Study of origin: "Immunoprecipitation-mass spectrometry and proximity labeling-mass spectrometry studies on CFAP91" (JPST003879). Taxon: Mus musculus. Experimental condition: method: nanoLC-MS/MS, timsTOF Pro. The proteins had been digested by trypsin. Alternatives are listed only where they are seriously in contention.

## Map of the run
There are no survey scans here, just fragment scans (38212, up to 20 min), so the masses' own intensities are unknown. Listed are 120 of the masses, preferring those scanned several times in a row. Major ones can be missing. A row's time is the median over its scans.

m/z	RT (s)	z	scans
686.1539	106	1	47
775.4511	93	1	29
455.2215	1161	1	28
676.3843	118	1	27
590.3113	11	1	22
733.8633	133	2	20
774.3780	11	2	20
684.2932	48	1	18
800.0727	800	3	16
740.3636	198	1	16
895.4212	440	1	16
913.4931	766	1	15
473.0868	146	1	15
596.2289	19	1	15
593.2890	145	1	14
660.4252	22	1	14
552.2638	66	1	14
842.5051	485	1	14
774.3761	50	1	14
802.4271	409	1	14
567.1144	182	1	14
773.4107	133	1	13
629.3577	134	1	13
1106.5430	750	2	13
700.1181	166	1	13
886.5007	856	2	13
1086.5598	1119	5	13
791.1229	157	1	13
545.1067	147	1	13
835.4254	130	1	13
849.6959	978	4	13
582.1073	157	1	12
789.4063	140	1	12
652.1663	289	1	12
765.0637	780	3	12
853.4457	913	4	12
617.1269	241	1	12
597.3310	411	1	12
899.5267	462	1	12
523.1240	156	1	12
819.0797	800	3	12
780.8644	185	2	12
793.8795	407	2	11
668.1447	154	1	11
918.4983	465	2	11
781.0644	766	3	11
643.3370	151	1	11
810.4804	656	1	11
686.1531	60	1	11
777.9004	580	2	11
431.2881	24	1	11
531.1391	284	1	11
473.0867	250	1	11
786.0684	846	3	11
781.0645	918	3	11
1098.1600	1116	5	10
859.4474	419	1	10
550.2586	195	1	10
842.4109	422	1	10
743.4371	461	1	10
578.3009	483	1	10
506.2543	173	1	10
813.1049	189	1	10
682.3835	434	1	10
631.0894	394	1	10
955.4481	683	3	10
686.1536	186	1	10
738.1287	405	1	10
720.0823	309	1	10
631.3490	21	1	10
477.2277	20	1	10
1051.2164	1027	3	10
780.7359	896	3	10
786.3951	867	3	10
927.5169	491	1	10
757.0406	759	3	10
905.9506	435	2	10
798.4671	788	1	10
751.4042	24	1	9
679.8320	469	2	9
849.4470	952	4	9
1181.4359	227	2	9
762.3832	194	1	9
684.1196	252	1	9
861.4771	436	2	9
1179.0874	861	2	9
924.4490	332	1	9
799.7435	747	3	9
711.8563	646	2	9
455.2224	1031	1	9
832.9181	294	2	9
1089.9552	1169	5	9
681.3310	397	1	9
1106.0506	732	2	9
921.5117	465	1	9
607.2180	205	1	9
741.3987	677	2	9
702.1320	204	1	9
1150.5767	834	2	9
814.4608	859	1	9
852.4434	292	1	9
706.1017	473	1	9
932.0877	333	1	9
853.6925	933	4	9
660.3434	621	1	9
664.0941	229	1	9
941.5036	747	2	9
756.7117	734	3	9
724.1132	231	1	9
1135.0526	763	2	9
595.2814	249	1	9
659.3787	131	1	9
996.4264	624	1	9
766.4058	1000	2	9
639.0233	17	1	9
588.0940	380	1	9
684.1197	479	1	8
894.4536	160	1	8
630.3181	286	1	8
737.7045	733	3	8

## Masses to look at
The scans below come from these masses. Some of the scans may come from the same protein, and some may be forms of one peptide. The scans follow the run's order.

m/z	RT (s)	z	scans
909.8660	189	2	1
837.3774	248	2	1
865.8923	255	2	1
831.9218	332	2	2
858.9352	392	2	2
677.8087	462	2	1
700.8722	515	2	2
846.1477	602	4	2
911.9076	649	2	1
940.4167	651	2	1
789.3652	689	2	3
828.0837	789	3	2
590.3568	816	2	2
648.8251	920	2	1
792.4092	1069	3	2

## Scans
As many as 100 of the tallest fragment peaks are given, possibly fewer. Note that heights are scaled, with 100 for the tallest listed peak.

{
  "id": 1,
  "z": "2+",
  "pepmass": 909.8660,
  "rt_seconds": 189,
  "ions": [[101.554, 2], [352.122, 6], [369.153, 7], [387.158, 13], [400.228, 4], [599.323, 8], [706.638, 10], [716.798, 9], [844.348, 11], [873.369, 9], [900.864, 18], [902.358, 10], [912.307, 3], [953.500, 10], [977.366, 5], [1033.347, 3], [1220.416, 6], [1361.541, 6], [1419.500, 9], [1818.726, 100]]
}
ID: (cam)-GGAGSAGGEC(cam)DEDGAAPAGR (very low, 35%) or anything else (moderate, 65%)
From: Uncharacterized protein FAM241A (Fam241a, Q9CZL2), if the peptide is right
Fragment annotation:
369.153: b(5)-H2O
387.158: b(5)
400.228: y(4)
599.323: y(7)
716.798: y(15)++
844.348: y(19)-NH3++
900.864: parent-H2O++
1220.416: b(13)
1361.541: y(14)
1419.500: b(16)
1818.726: parent

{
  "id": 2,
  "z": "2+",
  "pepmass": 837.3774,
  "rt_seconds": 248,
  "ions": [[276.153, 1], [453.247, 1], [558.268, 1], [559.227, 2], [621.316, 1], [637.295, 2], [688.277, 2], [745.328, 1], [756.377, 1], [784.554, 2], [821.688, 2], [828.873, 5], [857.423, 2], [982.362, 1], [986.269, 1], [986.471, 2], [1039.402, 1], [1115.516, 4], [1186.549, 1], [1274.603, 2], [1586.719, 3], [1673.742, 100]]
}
ID: SPSESAEETHTLEEK (very high, 99%)
From: Ran-binding protein 3 (Ranbp3, Q9CT10)
Fragment annotation:
276.153: y(2)
558.268: y(9)++
559.227: b(6)
637.295: y(11)++
688.277: b(7)
745.328: y(13)++
756.377: y(6)
828.873: parent-NH3++
857.423: y(7)
986.471: y(8)
1115.516: y(9)
1186.549: y(10)
1586.719: y(14)
1673.742: parent

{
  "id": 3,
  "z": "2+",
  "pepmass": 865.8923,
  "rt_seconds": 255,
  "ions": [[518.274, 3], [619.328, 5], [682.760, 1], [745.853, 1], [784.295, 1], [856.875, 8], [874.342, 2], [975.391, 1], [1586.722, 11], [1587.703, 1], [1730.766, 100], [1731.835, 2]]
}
ID: (cam)-SPSESAEETHTLEEK (low, 40%) or anything else (low, 60%)
From: Ran-binding protein 3 (Ranbp3, Q9CT10), if the peptide is right
Fragment annotation:
518.274: y(4)
619.328: y(5)
856.875: parent-H2O++
874.342: b(8)
975.391: b(9)
1586.722: y(14)
1730.766: parent

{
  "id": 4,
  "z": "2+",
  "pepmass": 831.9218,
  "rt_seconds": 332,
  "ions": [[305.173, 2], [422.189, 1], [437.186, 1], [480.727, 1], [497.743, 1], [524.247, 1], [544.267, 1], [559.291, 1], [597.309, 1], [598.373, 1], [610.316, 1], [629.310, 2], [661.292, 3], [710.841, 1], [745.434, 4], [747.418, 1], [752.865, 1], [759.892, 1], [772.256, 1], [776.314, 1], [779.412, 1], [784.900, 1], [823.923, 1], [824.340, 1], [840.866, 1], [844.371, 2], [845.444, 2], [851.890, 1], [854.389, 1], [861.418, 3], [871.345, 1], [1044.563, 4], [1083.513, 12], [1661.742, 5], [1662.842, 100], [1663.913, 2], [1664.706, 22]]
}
ID: HALHC(cam)TILASAGQQR (low, 60%) or anything else (low, 40%)
From: COP9 signalosome complex subunit 4 (Cops4, O88544), if the peptide is right
Fragment annotation:
559.291: y(5)
629.310: y(6)-NH3
1044.563: y(10)
1662.842: parent

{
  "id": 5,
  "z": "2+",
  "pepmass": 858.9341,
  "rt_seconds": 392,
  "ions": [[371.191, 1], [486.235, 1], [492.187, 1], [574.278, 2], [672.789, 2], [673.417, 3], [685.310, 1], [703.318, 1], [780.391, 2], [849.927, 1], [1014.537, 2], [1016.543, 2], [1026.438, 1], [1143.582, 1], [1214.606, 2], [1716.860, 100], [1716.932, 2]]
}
ID: SASVSAAEPEDKGDIIK (high, 90%)
From: Intermembrane lipid transfer protein VPS13A (Vps13a, Q5H8C4)
Fragment annotation:
574.278: b(7)
672.789: b(14)++
673.417: y(6)
685.310: b(8)-H2O
703.318: b(8)
849.927: parent-H2O++
1014.537: y(9)
1143.582: y(10)
1214.606: y(11)

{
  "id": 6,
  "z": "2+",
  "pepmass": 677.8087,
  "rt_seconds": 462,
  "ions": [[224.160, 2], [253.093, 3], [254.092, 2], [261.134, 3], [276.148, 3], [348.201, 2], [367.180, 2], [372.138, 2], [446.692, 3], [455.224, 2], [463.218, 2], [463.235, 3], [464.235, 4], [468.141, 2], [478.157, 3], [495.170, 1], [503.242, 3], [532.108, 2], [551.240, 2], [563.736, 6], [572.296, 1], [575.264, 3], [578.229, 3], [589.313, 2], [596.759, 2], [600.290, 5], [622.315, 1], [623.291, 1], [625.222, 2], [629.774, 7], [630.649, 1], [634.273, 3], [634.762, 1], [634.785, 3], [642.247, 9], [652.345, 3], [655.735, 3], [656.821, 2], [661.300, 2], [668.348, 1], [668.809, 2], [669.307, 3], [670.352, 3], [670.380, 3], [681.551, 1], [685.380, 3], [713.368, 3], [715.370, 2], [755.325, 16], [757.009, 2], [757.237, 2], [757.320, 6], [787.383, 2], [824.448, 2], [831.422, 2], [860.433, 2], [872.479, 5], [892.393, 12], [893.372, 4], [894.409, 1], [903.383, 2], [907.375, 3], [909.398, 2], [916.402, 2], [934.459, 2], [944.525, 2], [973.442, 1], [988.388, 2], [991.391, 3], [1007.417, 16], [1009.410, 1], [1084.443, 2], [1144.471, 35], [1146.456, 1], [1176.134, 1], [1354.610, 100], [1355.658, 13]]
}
ID: PIHDHIFC(cam)C(cam)R (very high, 99%)
From: Proteasome subunit beta type-6 (Psmb6, Q60692)
Fragment annotation:
348.201: b(3)
446.692: y(6)++
463.235: b(4)
478.157: y(3)-NH3
495.170: y(3)
563.736: y(8)-H2O++
600.290: b(5)
625.222: y(4)-NH3
642.247: y(4)
668.809: parent-H2O++
669.307: parent-NH3++
685.380: a(6)
713.368: b(6)
755.325: y(5)
860.433: b(7)
892.393: y(6)
1007.417: y(7)
1144.471: y(8)
1354.610: parent

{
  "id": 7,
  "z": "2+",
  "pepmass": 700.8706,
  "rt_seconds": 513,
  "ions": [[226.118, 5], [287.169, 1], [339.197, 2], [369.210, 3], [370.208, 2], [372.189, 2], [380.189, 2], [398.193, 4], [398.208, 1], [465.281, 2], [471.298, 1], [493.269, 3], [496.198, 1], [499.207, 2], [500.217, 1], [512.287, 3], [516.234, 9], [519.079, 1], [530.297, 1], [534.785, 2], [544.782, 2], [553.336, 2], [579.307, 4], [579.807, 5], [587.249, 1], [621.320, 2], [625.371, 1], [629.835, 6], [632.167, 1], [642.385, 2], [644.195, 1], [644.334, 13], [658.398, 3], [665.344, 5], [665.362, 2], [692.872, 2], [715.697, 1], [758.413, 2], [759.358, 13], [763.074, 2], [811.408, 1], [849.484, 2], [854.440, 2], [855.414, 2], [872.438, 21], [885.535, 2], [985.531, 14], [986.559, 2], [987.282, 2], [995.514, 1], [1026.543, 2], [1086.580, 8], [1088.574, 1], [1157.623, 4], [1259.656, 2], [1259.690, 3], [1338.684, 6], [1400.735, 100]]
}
ID: AATATILDKPEDR (very high, 99%)
From: D-dopachrome decarboxylase (Ddt, O35215)
Fragment annotation:
226.118: b(3)-H2O
380.189: y(6)++
398.208: b(5)-H2O
493.269: y(8)++
499.207: y(4)-NH3
516.234: y(4)
534.785: y(9)-H2O++
579.307: y(10)++
579.807: y(10)++ isotope
621.320: y(11)-NH3++
629.835: y(11)++
642.385: b(7)
644.334: y(5)
665.362: y(12)++
759.358: y(6)
854.440: y(7)-H2O
855.414: y(7)-NH3
872.438: y(7)
985.531: y(8)
1086.580: y(9)
1157.623: y(10)
1400.735: parent

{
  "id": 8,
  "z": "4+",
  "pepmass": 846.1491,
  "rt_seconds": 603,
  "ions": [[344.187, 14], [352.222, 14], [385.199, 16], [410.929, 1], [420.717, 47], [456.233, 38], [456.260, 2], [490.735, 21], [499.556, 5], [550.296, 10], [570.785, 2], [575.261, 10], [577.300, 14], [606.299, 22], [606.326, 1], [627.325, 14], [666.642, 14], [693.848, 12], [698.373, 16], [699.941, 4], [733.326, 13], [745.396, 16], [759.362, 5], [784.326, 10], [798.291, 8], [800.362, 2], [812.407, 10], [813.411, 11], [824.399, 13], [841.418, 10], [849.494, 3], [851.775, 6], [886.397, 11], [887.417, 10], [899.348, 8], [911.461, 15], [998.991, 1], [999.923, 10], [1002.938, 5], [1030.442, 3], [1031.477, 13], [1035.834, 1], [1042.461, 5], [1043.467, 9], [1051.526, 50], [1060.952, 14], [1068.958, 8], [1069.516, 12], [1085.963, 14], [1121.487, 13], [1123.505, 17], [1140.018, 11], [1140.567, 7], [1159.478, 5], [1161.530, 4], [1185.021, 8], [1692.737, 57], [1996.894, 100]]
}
ID: (cam)-RPAASSAAAASAAASSPAGGGGEAQELLEHC(cam)GVC(cam)R (very low, 25%) or anything else (moderate, 75%)
From: Transcription intermediary factor 1-beta (Trim28, Q62318), if the peptide is right
Fragment annotation:
385.199: b(8)++
420.717: b(9)++
456.233: b(10)++
570.785: b(13)++
606.299: b(14)++
627.325: b(6)
886.397: y(16)++
899.348: y(7)-H2O
911.461: b(10)
1030.442: y(8)
1042.461: y(20)++
1051.526: b(12)-H2O
1069.516: b(12)
1085.963: y(21)++
1121.487: y(22)++
1140.567: b(13)
1996.894: y(19)

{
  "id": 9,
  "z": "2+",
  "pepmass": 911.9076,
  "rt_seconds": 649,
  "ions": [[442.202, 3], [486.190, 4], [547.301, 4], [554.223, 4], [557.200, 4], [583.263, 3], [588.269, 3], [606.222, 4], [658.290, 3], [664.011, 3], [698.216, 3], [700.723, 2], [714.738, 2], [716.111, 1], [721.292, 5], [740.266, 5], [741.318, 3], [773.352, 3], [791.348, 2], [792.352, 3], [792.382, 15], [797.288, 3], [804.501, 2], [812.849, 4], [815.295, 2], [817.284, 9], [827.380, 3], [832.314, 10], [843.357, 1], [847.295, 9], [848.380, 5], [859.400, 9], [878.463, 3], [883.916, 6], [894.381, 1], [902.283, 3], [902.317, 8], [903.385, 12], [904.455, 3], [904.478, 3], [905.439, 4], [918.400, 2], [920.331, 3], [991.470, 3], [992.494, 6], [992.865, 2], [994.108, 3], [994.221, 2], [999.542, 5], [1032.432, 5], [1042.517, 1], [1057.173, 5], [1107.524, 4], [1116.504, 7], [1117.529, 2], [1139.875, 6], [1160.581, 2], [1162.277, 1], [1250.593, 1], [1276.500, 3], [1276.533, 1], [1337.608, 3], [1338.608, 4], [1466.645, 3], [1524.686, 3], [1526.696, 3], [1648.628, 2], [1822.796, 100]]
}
ID: GNQGESC(cam)VSLEDVC(cam)LR (high, 90%)
From: RIKEN cDNA 1700020N01 gene (1700020N01Rik, Q8CF20)
Fragment annotation:
486.190: b(5)
547.301: y(4)
773.352: y(6)-H2O
815.295: b(8)-NH3
832.314: b(8)
902.317: b(9)-NH3
903.385: parent-NH3++
904.455: y(7)
991.470: y(8)
1032.432: b(10)
1250.593: y(10)
1276.500: b(12)
1337.608: y(11)
1338.608: y(11) isotope
1466.645: y(12)
1822.796: parent

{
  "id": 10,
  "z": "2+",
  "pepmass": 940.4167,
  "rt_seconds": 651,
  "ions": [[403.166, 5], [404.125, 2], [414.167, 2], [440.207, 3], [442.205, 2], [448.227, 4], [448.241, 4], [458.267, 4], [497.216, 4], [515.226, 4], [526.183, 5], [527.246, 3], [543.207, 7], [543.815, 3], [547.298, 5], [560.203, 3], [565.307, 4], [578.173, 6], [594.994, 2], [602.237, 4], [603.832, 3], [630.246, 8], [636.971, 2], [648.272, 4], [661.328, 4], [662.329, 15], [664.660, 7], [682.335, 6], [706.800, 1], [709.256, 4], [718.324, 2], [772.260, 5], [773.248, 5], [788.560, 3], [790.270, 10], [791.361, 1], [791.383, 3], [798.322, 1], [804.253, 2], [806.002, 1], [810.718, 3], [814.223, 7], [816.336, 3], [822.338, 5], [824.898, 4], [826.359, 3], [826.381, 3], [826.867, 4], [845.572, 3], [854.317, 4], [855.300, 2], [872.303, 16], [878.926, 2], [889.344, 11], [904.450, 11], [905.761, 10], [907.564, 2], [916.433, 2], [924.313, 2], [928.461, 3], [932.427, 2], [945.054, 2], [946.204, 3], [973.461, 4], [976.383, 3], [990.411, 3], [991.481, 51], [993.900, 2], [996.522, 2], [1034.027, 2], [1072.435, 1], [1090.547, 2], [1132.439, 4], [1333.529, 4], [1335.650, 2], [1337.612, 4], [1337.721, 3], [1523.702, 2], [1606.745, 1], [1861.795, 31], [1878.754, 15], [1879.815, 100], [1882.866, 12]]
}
Against scan 9, this peptide measures about 57.02 Da heavier. Recurring here: that scan's y(4), y(7), y(8) and y(11). Shifted by that mass: that scan's b(5) to 543.207, b(8) to 889.344, b(12) to 1333.529.
ID: (cam)-GNQGESC(cam)VSLEDVC(cam)LR (moderate, 70%) or anything else (very low, 30%)
From: RIKEN cDNA 1700020N01 gene (1700020N01Rik, Q8CF20), if the peptide is right
Fragment annotation:
414.167: b(4)
448.227: y(3)
526.183: b(5)-NH3
543.207: b(5)
547.298: y(4)
630.246: b(6)
662.329: y(5)
772.260: b(7)-H2O
773.248: b(7)-NH3
790.270: b(7)
791.361: y(6)
826.381: y(14)++
872.303: b(8)-NH3
889.344: b(8)
904.450: y(7)
973.461: y(8)-H2O
976.383: b(9)
991.481: y(8)
1072.435: b(10)-NH3
1090.547: y(9)
1333.529: b(12)
1337.612: y(11)
1523.702: y(13)
1879.815: parent

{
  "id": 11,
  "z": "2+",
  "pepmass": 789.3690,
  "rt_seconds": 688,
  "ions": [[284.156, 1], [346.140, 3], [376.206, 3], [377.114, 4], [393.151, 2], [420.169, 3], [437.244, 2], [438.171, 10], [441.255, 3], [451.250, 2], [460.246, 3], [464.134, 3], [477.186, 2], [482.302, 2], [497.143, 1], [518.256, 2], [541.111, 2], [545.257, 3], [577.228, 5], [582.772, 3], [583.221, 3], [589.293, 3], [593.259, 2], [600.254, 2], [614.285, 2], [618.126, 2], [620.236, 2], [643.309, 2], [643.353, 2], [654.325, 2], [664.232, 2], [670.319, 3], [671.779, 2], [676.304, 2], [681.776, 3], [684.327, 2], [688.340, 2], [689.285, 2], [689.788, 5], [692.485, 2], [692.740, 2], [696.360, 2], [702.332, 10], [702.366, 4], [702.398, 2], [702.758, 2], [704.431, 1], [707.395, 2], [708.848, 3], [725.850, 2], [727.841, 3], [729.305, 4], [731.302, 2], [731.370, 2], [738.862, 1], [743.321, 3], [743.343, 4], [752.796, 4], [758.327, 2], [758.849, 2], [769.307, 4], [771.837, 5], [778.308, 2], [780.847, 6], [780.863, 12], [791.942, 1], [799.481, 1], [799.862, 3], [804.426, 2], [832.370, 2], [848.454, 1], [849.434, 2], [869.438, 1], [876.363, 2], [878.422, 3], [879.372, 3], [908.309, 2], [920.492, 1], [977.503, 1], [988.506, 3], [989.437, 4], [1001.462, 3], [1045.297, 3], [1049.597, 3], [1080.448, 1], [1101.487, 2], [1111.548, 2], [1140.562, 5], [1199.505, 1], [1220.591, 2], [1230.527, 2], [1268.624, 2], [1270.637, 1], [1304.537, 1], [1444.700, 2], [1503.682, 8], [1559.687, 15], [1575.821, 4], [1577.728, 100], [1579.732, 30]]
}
ID: DH(cam)QYQFLEDAVR (very low, 25%) or D(cam)HQYQFLEDAVR (very low, 10%) or (cam)-DHQYQFLEDAVR (very low, 5%) or anything else (low, 60%)
From: Transcription intermediary factor 1-beta (Trim28, Q62318), if the peptide is right
Fragment annotation for the first candidate:
420.169: b(3)-H2O
438.171: b(3)
460.246: y(4)
583.221: b(4)-H2O
589.293: y(5)
702.366: y(6)
729.305: b(5)
780.863: parent-NH3++
849.434: y(7)
876.363: b(6)
977.503: y(8)
989.437: b(7)
1140.562: y(9)
1268.624: y(10)
1304.537: b(10)
1444.700: y(11)-H2O
1577.728: parent

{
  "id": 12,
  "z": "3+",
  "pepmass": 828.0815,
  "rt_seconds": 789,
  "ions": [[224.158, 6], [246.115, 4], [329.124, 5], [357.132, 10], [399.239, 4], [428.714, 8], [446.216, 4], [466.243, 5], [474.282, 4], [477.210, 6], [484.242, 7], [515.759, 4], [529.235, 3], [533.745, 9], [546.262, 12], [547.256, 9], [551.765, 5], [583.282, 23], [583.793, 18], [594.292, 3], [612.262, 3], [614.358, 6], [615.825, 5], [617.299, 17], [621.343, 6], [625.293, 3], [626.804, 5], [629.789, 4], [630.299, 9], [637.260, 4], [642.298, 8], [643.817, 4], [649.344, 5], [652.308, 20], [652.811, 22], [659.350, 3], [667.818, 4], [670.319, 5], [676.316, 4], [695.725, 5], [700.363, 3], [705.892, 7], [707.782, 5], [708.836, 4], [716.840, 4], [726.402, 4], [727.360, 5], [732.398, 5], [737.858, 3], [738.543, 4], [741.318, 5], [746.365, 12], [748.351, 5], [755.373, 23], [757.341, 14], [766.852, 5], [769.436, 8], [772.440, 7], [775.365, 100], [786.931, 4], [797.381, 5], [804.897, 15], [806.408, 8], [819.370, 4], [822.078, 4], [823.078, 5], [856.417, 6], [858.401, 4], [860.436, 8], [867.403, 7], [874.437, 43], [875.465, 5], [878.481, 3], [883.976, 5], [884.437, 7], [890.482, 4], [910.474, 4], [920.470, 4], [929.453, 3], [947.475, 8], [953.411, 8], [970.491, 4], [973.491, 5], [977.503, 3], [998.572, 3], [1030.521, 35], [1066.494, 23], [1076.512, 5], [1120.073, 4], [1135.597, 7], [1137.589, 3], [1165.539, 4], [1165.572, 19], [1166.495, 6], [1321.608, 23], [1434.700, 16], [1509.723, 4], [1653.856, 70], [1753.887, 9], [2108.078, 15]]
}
ID: STE(cam)PC(cam)AHLLVSSIGVVGTAEQNR (low, 40%) or (cam)-STEPC(cam)AHLLVSSIGVVGTAEQNR (very low, 10%) or anything else (low, 50%)
From: D-dopachrome decarboxylase (Ddt, O35215), if the peptide is right
Fragment annotation for the first candidate:
329.124: internal-PC(cam)A
428.714: y(8)-H2O++
477.210: b(8)++
515.759: y(10)++
529.235: y(4)-NH3
533.745: b(9)++
546.262: y(4)
583.282: b(10)++
615.825: y(12)++
617.299: y(5)
626.804: b(11)++
659.350: y(13)++
670.319: b(12)++
700.363: y(14)-NH3++
746.365: b(14)-H2O++
755.373: b(14)++
775.365: y(7)
804.897: b(15)++
822.078: parent-H2O+++
856.417: y(8)-H2O
874.437: y(8)
890.482: y(17)++
953.411: b(8)
973.491: y(9)
1030.521: y(10)
1066.494: b(9)
1165.572: b(10)
1321.608: b(12)-H2O
1434.700: b(13)-H2O
1509.723: b(14)
2108.078: y(20)

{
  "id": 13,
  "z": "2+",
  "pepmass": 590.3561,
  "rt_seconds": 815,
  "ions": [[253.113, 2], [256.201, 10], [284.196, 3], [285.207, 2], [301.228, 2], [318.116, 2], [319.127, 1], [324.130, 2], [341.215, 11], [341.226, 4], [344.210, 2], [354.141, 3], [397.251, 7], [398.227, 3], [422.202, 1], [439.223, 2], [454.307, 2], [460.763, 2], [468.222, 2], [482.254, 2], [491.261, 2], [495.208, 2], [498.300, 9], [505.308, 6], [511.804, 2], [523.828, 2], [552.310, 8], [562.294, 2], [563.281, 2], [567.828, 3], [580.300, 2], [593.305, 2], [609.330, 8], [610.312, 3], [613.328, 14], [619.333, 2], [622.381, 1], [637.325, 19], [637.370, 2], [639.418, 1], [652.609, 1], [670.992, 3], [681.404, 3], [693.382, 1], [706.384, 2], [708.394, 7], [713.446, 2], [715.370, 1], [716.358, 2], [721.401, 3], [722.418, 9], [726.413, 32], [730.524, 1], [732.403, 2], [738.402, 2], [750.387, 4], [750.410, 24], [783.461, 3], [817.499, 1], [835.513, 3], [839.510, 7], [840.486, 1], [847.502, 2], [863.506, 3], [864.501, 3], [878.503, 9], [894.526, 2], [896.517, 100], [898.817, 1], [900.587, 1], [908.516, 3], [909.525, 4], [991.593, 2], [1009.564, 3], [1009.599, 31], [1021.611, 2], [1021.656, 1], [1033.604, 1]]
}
ID: (cam)-ILGLLDTHLK (high, 85%) or anything else (very low, 15%)
From: Elongation factor 1-gamma (Eef1g, Q9D8N0)
Fragment annotation:
256.201: a(2)
284.196: b(2)
341.215: b(3)
354.141: internal-DTH
397.251: y(3)
454.307: b(4)
460.763: b(8)++
498.300: y(4)
505.308: y(9)++
613.328: y(5)
708.394: y(6)-H2O
726.413: y(6)
783.461: b(7)
839.510: y(7)
878.503: y(8)-H2O
896.517: y(8)
991.593: y(9)-H2O
1009.599: y(9)
1033.604: b(9)

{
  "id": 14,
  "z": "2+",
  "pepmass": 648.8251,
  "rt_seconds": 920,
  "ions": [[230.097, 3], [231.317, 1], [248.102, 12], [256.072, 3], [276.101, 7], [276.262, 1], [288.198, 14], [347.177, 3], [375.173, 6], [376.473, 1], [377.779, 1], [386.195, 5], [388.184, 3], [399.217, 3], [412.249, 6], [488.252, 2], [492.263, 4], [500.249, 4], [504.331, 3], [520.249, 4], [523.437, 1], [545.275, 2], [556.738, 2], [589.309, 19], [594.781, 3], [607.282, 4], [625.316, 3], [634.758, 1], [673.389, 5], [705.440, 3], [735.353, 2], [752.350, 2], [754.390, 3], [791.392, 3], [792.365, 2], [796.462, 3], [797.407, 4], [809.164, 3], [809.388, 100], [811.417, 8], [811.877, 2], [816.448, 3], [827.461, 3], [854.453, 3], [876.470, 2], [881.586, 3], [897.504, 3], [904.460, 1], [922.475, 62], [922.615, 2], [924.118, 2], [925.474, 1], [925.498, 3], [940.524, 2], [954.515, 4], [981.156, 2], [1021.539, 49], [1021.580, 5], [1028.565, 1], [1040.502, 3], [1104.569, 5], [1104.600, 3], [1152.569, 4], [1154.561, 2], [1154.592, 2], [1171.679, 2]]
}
ID: (cam)-SMVLGYWDIR (moderate, 80%) or anything else (very low, 20%)
From: Glutathione S-transferase Mu 5 (Gstm5, P48774), if the peptide is right
Fragment annotation:
248.102: a(2)
276.101: b(2)
288.198: y(2)
347.177: a(3)
375.173: b(3)
488.252: b(4)
545.275: b(5)
589.309: y(4)
735.353: y(5)-NH3
791.392: y(6)-H2O
792.365: y(6)-NH3
809.388: y(6)
904.460: y(7)-H2O
922.475: y(7)
1021.539: y(8)
1152.569: y(9)

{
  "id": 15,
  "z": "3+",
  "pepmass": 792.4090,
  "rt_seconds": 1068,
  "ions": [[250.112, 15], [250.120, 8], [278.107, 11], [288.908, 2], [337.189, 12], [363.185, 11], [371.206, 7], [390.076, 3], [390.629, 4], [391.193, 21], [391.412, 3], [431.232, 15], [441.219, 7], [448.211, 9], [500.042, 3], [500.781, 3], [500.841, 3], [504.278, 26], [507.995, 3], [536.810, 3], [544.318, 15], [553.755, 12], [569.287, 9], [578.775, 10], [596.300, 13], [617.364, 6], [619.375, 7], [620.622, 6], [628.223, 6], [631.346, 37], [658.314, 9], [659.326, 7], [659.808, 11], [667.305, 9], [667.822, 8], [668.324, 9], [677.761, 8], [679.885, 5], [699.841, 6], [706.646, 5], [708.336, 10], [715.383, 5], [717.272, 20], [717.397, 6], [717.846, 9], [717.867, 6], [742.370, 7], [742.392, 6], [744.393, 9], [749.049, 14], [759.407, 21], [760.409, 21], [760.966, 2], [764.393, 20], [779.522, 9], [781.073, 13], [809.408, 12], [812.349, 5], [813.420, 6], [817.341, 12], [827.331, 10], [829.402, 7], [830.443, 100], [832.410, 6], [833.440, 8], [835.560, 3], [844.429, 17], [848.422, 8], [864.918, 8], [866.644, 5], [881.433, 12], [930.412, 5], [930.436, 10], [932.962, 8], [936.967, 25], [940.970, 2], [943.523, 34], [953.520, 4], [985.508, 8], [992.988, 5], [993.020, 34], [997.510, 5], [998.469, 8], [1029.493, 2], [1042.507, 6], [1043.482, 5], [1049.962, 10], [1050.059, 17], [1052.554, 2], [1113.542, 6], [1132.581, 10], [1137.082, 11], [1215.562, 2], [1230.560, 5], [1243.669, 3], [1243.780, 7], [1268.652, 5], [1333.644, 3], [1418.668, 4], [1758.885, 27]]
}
ID: NYLLLAC(cam)HFSNVLAQSIQAGR (very high, 99%)
From: Mitochondrial pyruvate carrier (Gm4984, A0ABJ3HKL2)
Fragment annotation:
250.120: a(2)
371.206: y(7)-H2O++
391.193: b(3)
431.232: y(4)
504.278: b(4)
544.318: y(5)
617.364: b(5)
631.346: y(6)
658.314: b(11)-H2O++
708.336: b(12)-NH3++
742.392: y(7)-NH3
759.407: y(7)
764.393: y(14)++
813.420: y(8)-NH3
830.443: y(8)
844.429: y(15)++
848.422: b(7)
943.523: y(9)
985.508: b(8)
993.020: y(18)++
1132.581: b(9)
1243.669: y(12)
1333.644: b(11)
1758.885: y(16)

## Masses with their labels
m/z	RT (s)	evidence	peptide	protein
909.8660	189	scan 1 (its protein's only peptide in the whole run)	(cam)-GGAGSAGGEC(cam)DEDGAAPAGR (only a guess)	Fam241a, if the peptide is right (rests on one peptide)
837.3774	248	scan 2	SPSESAEETHTLEEK	Ranbp3
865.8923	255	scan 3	(cam)-SPSESAEETHTLEEK (only a guess)	Ranbp3, if the peptide is right
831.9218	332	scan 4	HALHC(cam)TILASAGQQR (uncertain)	Cops4, if the peptide is right
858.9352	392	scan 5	SASVSAAEPEDKGDIIK	Vps13a
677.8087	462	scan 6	PIHDHIFC(cam)C(cam)R	Psmb6
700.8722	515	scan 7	AATATILDKPEDR	Ddt
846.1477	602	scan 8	(cam)-RPAASSAAAASAAASSPAGGGGEAQELLEHC(cam)GVC(cam)R (only a guess)	Trim28, if the peptide is right
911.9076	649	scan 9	GNQGESC(cam)VSLEDVC(cam)LR	RIKEN cDNA 1700020N01 gene (Q8CF20)
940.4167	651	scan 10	(cam)-GNQGESC(cam)VSLEDVC(cam)LR (uncertain)	RIKEN cDNA 1700020N01 gene (Q8CF20), if the peptide is right
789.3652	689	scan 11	DH(cam)QYQFLEDAVR (only a guess)	Trim28, if the peptide is right
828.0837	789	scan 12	STE(cam)PC(cam)AHLLVSSIGVVGTAEQNR (only a guess)	Ddt, if the peptide is right
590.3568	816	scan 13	(cam)-ILGLLDTHLK	Eef1g
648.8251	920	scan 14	(cam)-SMVLGYWDIR (uncertain)	Gstm5, if the peptide is right
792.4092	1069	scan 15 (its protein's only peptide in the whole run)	NYLLLAC(cam)HFSNVLAQSIQAGR	Mitochondrial pyruvate carrier (A0ABJ3HKL2) (rests on one peptide)